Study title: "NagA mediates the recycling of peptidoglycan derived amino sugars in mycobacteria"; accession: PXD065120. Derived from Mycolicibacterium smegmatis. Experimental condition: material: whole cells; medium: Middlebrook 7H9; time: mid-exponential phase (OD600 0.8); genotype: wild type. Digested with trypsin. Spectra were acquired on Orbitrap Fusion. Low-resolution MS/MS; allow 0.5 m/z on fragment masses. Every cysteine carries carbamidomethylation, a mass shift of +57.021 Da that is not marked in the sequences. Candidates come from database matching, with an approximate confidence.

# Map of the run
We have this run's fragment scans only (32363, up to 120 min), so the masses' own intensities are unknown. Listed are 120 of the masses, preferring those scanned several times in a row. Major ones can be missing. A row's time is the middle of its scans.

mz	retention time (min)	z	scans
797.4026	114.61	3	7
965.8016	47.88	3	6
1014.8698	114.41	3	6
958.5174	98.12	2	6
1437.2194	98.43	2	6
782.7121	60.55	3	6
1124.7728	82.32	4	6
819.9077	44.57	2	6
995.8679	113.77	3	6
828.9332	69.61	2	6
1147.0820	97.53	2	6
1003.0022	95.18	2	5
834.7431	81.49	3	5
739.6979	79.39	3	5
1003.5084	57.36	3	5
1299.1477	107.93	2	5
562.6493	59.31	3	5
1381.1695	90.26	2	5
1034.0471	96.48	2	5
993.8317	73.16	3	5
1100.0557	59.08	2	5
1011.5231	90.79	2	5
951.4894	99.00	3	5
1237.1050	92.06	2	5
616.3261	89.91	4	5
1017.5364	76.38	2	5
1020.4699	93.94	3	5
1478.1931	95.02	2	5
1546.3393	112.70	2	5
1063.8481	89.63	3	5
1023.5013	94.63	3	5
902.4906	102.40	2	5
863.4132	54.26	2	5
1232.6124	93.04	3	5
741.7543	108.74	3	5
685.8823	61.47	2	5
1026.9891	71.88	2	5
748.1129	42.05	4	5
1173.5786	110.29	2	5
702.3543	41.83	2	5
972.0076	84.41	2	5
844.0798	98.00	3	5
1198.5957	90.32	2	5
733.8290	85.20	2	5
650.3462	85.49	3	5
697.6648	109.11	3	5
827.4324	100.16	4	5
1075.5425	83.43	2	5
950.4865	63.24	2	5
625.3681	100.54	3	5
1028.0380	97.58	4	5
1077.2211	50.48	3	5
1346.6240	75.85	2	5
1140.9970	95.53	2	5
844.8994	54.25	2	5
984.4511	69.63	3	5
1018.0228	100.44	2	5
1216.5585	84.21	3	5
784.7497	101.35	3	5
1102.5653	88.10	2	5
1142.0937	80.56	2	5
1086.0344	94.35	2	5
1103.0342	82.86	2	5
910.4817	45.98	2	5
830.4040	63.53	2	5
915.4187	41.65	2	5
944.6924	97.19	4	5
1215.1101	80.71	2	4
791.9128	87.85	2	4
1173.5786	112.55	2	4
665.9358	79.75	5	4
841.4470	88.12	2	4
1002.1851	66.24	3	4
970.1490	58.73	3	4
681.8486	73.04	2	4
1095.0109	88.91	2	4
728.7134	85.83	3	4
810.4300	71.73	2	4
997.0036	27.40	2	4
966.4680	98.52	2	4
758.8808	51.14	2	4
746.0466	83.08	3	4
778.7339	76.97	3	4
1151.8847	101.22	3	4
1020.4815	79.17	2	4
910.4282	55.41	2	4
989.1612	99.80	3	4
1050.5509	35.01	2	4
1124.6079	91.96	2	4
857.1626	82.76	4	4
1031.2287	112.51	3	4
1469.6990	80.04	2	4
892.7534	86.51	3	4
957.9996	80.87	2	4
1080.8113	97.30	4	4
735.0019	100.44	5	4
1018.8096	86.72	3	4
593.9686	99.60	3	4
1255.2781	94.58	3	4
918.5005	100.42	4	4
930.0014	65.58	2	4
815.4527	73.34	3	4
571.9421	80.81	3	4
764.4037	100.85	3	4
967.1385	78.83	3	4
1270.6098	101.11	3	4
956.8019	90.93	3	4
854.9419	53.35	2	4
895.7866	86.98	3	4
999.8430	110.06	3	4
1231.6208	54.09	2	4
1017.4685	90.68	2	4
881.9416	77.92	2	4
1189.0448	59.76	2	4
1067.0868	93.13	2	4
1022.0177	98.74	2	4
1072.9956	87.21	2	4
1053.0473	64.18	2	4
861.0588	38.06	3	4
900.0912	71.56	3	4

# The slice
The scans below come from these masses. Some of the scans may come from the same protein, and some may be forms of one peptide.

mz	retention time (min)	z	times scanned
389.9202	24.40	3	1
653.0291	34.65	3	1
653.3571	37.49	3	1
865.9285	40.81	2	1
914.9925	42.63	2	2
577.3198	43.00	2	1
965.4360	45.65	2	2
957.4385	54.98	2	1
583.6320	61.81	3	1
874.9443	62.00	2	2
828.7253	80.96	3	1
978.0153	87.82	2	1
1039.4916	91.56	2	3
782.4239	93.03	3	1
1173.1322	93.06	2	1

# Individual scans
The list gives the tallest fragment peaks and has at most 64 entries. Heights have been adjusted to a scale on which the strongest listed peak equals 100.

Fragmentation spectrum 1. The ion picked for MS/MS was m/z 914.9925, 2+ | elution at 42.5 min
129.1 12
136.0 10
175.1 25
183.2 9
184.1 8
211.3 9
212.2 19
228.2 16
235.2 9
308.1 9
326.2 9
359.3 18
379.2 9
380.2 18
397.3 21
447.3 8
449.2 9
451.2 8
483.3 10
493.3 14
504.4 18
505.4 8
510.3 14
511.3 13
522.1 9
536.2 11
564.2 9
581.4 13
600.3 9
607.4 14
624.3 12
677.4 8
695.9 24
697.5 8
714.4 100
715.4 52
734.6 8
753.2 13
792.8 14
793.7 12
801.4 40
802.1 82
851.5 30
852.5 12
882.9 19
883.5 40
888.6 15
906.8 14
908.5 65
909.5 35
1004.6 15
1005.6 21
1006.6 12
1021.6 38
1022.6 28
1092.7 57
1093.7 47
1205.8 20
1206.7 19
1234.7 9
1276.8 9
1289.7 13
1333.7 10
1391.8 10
Proposed sequence: LNPNGGAIALGHPLGGSGAR, 99%
Matched peaks:
y1	175.1
b2	228.2
y5	447.3
y6	504.4
b6-NH3	536.2
y7-NH3	600.3
b7-NH3	607.4
b7	624.3
y16++	695.9
y8-NH3	697.5
y8	714.4
y8 13C	715.4
y17++	753.2
y18++	801.4
y9	851.5
y9 13C	852.5
y10	908.5
y10 13C	909.5
y11-NH3	1004.6
y11	1021.6
y11 13C	1022.6
y12	1092.7
y12 13C	1093.7
y13	1205.8
y13 13C	1206.7
y14	1276.8
y15	1333.7

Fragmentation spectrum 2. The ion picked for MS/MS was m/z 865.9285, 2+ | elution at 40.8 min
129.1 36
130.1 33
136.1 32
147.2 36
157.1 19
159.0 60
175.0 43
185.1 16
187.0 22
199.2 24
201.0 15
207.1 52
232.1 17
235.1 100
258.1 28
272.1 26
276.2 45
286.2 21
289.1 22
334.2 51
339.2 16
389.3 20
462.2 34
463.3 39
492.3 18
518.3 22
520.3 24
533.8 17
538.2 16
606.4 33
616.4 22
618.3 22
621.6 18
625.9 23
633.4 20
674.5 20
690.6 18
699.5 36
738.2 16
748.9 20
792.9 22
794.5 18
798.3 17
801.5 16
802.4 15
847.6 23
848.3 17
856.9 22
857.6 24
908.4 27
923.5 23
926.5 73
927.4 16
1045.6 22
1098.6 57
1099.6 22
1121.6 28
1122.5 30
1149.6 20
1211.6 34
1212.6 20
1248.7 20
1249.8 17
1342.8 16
Proposed sequence: YAVWLGDHRDEIEK, 99%
Matched peaks:
y1-H2O	129.1
y1	147.2
immonium W	159.0
a2	207.1
b2	235.1
y2-H2O	258.1
y2	276.2
b3	334.2
y3	389.3
a4	492.3
y4	518.3
b4	520.3
y10++	606.4
y5-NH3 or b5-NH3	616.4
b5 or y5	633.4
y11++	699.5
y12++	748.9
b13++	792.9
parent-H2O++	856.9
y7	926.5
y7 13C	927.4
y9	1098.6
y9 13C	1099.6
y10	1211.6
y10 13C	1212.6
b11	1342.8

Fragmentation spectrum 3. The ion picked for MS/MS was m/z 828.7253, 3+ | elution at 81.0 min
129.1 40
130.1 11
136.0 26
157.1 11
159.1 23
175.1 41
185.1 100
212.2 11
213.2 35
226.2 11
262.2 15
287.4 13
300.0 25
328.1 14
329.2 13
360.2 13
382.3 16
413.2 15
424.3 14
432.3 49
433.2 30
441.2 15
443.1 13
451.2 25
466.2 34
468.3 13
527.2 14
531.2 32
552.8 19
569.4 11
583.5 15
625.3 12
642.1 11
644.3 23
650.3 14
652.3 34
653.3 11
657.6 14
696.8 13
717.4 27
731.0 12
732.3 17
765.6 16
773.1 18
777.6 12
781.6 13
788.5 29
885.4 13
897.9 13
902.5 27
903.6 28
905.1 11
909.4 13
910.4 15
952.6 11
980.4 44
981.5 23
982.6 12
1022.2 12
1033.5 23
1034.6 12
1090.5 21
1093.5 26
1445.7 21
Proposed sequence: YDKTPNQGVGAEMIAEQWGFSR, 90%
Matched peaks:
immonium Y	136.0
y1-H2O	157.1
immonium W	159.1
y1	175.1
y2	262.2
b6++	360.2
b7++	424.3
y4	466.2
b10++	531.2
y5	652.3
y5 13C	653.3
b13++	696.8
y13-H2O++	732.3
b15++	788.5
y7	909.4
y8	980.4
y8 13C	981.5
y9	1093.5

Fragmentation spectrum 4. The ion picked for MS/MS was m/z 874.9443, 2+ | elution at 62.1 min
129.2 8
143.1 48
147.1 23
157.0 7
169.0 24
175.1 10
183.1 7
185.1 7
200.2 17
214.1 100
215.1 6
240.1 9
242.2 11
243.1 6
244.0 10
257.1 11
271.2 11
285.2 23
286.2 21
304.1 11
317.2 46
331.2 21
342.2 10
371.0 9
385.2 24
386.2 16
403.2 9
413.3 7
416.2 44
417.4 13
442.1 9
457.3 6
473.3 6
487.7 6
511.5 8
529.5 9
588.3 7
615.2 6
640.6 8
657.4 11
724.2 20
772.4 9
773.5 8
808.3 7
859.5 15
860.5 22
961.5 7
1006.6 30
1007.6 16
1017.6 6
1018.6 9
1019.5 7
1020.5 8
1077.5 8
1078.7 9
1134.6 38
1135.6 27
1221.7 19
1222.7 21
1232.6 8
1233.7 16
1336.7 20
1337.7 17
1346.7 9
Proposed sequence: AAAAQDSGAFSDQIVGIK, 99%
Matched peaks:
y1-H2O	129.2
b2	143.1
y1	147.1
b3	214.1
y2-H2O	242.2
a4	257.1
b4	285.2
y3	317.2
a5	385.2
b5	413.3
y4	416.2
y4 13C	417.4
y5	529.5
b7	615.2
y6	657.4
y7	772.4
y8	859.5
y9	1006.6
y9 13C	1007.6
y10	1077.5
y11	1134.6
y11 13C	1135.6
y12	1221.7
y13	1336.7
y13 13C	1337.7

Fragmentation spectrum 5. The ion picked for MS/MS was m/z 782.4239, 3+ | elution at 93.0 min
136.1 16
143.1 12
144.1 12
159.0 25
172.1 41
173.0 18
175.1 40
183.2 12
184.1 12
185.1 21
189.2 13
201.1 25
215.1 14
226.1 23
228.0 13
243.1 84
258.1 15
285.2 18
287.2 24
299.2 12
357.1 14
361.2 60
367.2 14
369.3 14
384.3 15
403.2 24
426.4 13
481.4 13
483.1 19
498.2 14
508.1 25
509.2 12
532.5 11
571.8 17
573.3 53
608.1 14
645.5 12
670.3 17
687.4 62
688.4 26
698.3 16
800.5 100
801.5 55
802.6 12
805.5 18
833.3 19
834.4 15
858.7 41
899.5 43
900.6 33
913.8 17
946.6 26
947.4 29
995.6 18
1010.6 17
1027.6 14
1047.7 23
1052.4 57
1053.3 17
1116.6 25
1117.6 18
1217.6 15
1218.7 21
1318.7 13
Proposed sequence: NGALSGIHPAELSAQVLNGLVER, 99%
Matched peaks:
a2	144.1
b2	172.1
y1	175.1
a3	215.1
b3-NH3	226.1
b3	243.1
y2-NH3 or y5++	287.2
y3	403.2
b12-H2O++	571.8
y5	573.3
y6-NH3	670.3
y6	687.4
y6 13C	688.4
y7	800.5
y7 13C	801.5
y8	899.5
y19++	995.6
y9-NH3	1010.6
y9	1027.6
b11	1047.7
y20++	1052.4
y22++	1116.6
b14	1318.7

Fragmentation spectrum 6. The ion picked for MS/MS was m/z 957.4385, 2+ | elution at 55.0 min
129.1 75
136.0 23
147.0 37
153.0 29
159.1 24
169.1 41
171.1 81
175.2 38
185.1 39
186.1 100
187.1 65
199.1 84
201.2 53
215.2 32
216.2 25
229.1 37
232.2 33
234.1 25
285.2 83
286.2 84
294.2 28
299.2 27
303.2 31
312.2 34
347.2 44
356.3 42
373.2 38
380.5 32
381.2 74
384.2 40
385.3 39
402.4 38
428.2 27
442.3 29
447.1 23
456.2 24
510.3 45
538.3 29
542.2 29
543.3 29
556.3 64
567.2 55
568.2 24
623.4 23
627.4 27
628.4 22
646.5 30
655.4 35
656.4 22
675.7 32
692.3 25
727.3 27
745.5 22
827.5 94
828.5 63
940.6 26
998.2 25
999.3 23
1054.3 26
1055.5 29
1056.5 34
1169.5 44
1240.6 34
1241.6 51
Proposed sequence: TPMGSSLANGGNPYGESFK, 99%
Matched peaks:
y1-H2O	129.1
immonium Y	136.0
y1	147.0
a2	171.1
b2	199.1
y2	294.2
b3-H2O	312.2
y3	381.2
b5-H2O	456.2
y4	510.3
b6-H2O	543.3
y5	567.2
y5 13C	568.2
b8-H2O	727.3
b8	745.5
y7	827.5
y7 13C	828.5
y10	1055.5
y11	1169.5
y12	1240.6

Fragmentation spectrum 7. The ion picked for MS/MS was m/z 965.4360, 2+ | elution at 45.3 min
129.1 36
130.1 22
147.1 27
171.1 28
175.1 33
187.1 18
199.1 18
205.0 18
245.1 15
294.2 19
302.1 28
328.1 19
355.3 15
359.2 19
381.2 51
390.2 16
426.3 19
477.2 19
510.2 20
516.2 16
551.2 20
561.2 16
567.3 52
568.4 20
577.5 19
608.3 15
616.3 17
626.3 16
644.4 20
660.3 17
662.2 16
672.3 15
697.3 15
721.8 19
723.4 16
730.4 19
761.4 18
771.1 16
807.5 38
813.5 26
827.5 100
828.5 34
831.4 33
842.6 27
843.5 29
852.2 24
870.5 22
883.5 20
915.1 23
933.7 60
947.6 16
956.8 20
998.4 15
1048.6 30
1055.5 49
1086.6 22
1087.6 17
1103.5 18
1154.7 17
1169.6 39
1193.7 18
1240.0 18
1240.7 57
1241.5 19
Relative to scan 6, the neutral mass is about 16.00 Da heavier. The peaks in common include that scan's y2, y3, y4, y5, y7, y10, y11 and y12. Shifted by that mass: scan 6's b8 to 761.4.
Proposed sequence: TPM[Oxidation]GSSLANGGNPYGESFK, 99%
Matched peaks:
y1-H2O	129.1
y1	147.1
a2	171.1
b2	199.1
y2	294.2
b3-H2O	328.1
y3	381.2
y4	510.2
y5	567.3
y5 13C	568.4
a7	662.2
b7-H2O	672.3
y6	730.4
b8	761.4
y7	827.5
y7 13C	828.5
y18++	915.1
y9	998.4
y10	1055.5
b12	1103.5
y11	1169.6
y12	1240.7
y12 13C	1241.5

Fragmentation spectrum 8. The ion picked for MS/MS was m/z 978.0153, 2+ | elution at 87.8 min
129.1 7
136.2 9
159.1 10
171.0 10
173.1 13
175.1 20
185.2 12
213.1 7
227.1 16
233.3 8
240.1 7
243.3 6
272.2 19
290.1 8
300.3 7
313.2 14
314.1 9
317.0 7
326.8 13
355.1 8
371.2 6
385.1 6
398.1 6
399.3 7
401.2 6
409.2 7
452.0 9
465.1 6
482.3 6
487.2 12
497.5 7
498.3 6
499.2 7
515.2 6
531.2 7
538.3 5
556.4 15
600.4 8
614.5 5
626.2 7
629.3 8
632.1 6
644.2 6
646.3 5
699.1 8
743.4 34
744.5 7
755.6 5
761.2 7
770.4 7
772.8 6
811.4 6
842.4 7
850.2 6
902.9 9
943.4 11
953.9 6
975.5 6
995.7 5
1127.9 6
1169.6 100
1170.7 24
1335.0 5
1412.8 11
Proposed sequence: TAVLSAGWPETVPGVTVDR, 99%
Matched peaks:
immonium W	159.1
b2	173.1
y1	175.1
b3	272.2
y2	290.1
y3-H2O	371.2
a6	515.2
b7	600.4
y6-NH3	629.3
y6	646.3
y7	743.4
y7 13C	744.5
y9	943.4
y11	1169.6
y11 13C	1170.7
y13	1412.8

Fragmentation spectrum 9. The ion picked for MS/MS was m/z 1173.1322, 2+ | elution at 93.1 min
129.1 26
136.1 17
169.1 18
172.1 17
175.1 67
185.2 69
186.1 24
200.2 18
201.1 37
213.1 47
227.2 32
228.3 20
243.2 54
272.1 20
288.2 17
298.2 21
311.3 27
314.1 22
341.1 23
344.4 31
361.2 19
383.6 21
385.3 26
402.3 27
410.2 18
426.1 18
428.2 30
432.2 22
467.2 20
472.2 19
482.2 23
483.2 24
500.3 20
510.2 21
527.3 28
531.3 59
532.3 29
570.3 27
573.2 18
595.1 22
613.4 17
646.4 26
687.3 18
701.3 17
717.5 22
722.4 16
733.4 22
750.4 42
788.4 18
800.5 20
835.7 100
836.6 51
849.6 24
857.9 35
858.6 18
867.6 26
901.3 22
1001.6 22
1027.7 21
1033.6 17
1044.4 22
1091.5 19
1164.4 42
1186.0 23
Same neutral mass as scan 5, at another charge and at about the same time. The peaks in common include that scan's b2, b3, y1, y5, y6, y7 and y9.
Proposed sequence: NGALSGIHPAELSAQVLNGLVER, 99%
Matched peaks:
b2	172.1
y1	175.1
b3	243.2
y3-H2O	385.3
b5-NH3	426.1
a6	472.2
b6-H2O	482.2
b6-NH3	483.2
b6	500.3
y5	573.2
b7	613.4
y6	687.3
a8	722.4
b8-NH3	733.4
b8	750.4
y7	800.5
b10-NH3	901.3
y9	1027.7
parent-H2O++	1164.4

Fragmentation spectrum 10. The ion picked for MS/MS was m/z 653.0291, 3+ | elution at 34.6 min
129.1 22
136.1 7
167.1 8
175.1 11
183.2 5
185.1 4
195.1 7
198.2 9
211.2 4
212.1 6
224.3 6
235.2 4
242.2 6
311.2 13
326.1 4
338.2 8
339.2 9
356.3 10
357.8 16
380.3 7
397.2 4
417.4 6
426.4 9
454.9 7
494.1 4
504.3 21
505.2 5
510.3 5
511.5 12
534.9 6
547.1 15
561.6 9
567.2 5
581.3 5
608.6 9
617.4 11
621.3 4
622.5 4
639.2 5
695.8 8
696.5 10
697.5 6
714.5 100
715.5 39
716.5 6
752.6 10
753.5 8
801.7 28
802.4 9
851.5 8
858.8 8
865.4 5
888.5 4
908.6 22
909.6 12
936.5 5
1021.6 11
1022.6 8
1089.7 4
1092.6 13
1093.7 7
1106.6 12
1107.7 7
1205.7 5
Relative to scan 1, the neutral mass is about 128.10 Da heavier. The peaks in common include scan 1's y8, y9, y10, y11, y12, y13, y16++ and y18++. Shifted by that mass: scan 1's b2 to 356.3 (b3 here), b7 to 752.6 (b8 here).
Proposed sequence: KLNPNGGAIALGHPLGGSGAR, 99%
Matched peaks:
y1	175.1
b2	242.2
b3-H2O	338.2
b3-NH3	339.2
b3	356.3
y8++	357.8
y9++ or y14+++	426.4
y10++	454.9
y6	504.3
y6 13C	505.2
y11++	511.5
y12++	547.1
y7	617.4
b13++	622.5
y14++	639.2
y16++	695.8
y8	714.5
y8 13C	715.5
b8	752.6
y18++	801.7
y9	851.5
y19++	858.8
b9	865.4
y10	908.6
y10 13C	909.6
b10	936.5
y11	1021.6
y11 13C	1022.6
b12-NH3	1089.7
y12	1092.6
y12 13C	1093.7
b12	1106.6
b12 13C	1107.7
y13	1205.7

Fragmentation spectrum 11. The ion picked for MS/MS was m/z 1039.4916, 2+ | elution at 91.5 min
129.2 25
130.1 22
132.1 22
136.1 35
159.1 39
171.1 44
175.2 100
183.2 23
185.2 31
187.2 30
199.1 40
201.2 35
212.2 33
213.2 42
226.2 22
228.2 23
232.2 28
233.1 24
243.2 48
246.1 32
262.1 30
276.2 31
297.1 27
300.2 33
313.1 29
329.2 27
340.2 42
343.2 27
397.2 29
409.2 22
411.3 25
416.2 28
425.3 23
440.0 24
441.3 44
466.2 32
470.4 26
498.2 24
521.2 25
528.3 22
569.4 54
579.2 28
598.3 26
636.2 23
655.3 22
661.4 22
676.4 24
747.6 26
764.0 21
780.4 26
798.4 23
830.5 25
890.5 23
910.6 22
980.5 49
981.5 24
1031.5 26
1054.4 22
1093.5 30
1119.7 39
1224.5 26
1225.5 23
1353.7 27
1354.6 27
Against scan 3, this peptide measures about 406.19 Da lighter. Shared peaks include that scan's y1, y2, y4, y8 and y9.
Proposed sequence: TPNQGVGAEMIAEQWGFSR, 99%
Matched peaks:
immonium W	159.1
a2	171.1
y1	175.2
b2	199.1
y2	262.1
b3	313.1
y3	409.2
b4	441.3
y4	466.2
b5	498.2
a6	569.4
b6-H2O	579.2
y6	780.4
y8	980.5
y8 13C	981.5
y9	1093.5
y10	1224.5
y10 13C	1225.5
y11	1353.7
y11 13C	1354.6

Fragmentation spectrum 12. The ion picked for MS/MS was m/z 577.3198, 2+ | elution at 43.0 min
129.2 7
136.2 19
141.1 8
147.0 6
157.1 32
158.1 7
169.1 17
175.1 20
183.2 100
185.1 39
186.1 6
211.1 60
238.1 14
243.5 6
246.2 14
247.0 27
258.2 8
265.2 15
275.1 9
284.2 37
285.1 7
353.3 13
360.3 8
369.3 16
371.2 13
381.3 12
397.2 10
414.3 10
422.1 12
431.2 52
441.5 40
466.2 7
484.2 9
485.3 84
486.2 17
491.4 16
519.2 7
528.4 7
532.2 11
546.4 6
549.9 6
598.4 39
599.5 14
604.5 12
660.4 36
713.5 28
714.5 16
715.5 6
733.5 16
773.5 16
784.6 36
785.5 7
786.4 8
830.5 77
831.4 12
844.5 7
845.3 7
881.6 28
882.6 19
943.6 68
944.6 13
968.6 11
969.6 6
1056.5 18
Proposed sequence: PLIGINDGAGAR, 90%
Matched peaks:
y1-H2O	157.1
y1	175.1
a2	183.2
b2	211.1
y2	246.2
a4	353.3
b4	381.3
y5-NH3	414.3
y5	431.2
a5	466.2
y6-H2O	528.4
y6	546.4
y7	660.4
y8	773.5
y9	830.5
y9 13C	831.4
y10	943.6
y10 13C	944.6
y11	1056.5

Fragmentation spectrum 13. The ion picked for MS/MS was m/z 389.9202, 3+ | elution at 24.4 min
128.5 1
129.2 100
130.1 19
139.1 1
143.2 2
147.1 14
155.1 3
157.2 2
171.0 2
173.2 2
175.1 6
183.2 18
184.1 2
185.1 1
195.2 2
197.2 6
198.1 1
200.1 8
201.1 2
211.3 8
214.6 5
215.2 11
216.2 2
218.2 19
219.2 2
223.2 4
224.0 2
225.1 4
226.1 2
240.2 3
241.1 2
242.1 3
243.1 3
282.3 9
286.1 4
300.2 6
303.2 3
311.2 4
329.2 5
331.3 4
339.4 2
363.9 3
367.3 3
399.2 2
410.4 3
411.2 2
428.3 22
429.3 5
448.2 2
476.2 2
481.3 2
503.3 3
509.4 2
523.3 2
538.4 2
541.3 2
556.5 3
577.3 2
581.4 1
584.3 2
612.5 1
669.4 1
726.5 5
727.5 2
Proposed sequence: AKELGLKPIAK, 99%
Matched peaks:
y1-H2O	129.2
y1	147.1
b2-NH3	183.2
y2	218.2
b3-H2O	311.2
b3	329.2
y3	331.3
y7++	363.9
y4	428.3
y4 13C	429.3
y5	556.5
y7	726.5
y7 13C	727.5

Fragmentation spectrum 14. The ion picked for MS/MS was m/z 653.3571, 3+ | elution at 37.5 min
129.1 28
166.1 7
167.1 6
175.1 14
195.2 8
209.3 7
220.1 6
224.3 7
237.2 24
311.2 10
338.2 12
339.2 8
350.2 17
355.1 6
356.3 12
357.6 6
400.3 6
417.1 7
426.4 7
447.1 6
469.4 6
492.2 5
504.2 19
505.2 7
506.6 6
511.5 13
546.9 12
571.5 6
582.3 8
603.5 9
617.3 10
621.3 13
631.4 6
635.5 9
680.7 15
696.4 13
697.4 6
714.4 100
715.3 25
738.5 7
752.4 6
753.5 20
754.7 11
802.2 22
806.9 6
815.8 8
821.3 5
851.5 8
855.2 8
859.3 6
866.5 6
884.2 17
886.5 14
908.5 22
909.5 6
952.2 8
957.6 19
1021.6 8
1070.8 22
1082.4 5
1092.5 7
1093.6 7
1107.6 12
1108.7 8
Relative to scan 10, this peptide measures about 0.98 Da heavier. Shared peaks include that scan's y8, y9, y10, y11, y11++, y12, y12++ and y18++.
Proposed sequence: KLNPN[Deamidated]GGAIALGHPLGGSGAR, 75%
Matched peaks:
y1	175.1
b3-H2O	338.2
b3	356.3
y5	447.1
b10++	469.4
y6	504.2
y6 13C	505.2
y11++	511.5
y12++	546.9
y13++	603.5
y7	617.3
y8-H2O or y16++	696.4
y8	714.4
y8 13C	715.3
b8 or y17++	753.5
y18++	802.2
y9	851.5
b9	866.5
y10	908.5
y10 13C	909.5
y11	1021.6
y12	1092.5
b12	1107.6
b12 13C	1108.7

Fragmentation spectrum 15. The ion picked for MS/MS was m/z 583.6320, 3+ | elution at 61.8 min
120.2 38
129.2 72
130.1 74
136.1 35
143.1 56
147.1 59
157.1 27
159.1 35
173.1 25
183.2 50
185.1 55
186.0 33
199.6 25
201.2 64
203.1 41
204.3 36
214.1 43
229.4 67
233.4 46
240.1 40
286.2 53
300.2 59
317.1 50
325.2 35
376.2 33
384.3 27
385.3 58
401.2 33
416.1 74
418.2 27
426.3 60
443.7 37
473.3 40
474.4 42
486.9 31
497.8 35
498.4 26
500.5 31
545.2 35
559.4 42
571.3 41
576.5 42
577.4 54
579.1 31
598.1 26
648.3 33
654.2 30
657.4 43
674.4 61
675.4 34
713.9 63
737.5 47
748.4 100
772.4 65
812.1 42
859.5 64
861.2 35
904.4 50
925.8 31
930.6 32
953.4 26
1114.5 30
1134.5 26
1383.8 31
The same neutral mass as scan 4, at another charge and at about the same time. Shared peaks include that scan's b3, y1, y3, y4, y6, y7, y8 and y11.
Proposed sequence: AAAAQDSGAFSDQIVGIK, 98%
Matched peaks:
immonium F	120.2
b2	143.1
y1	147.1
y4-H2O++	199.6
b3	214.1
y3	317.1
y4	416.1
b7-NH3	598.1
y6	657.4
y7	772.4
y8	859.5
y11	1134.5

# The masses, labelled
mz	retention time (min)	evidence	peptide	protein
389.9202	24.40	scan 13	AKELGLKPIAK	Acyl-CoA dehydrogenase (A0R2Q7)
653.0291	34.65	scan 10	KLNPNGGAIALGHPLGGSGAR	Acyl-CoA dehydrogenase (A0R2Q7)
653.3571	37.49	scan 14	KLNPN[Deamidated]GGAIALGHPLGGSGAR (uncertain)	Acyl-CoA dehydrogenase (A0R2Q7), if the peptide is right
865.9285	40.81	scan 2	YAVWLGDHRDEIEK	Aldehyde dehydrogenase (A0QQV4)
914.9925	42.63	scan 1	LNPNGGAIALGHPLGGSGAR	Acyl-CoA dehydrogenase (A0R2Q7)
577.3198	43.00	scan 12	PLIGINDGAGAR	-
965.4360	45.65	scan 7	TPM[Oxidation]GSSLANGGNPYGESFK	Acyl-CoA dehydrogenase (A0R2Q7)
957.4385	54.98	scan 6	TPMGSSLANGGNPYGESFK	Acyl-CoA dehydrogenase (A0R2Q7)
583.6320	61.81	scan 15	AAAAQDSGAFSDQIVGIK	Acyl-CoA dehydrogenase (A0R2Q7)
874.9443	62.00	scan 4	AAAAQDSGAFSDQIVGIK	Acyl-CoA dehydrogenase (A0R2Q7)
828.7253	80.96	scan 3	YDKTPNQGVGAEMIAEQWGFSR	Acyl-CoA dehydrogenase (A0R2Q7)
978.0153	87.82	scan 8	TAVLSAGWPETVPGVTVDR	Acyl-CoA dehydrogenase (A0R2Q7)
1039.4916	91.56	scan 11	TPNQGVGAEMIAEQWGFSR	Acyl-CoA dehydrogenase (A0R2Q7)
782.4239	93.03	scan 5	NGALSGIHPAELSAQVLNGLVER	Acyl-CoA dehydrogenase (A0R2Q7)
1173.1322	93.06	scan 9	NGALSGIHPAELSAQVLNGLVER	Acyl-CoA dehydrogenase (A0R2Q7)

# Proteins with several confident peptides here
- Scans 1, 3, 4, 5, 6, 7, 8, 9, 10, 11, 13 and 15: 9 peptides of Acyl-CoA dehydrogenase (MSMEG_5199, A0R2Q7). These scans cover residues 18-40, 69-87, 122-140, 143-164, 178-195, 257-267 and 329-349 of its 385 residues. Scan 14 may belong here too.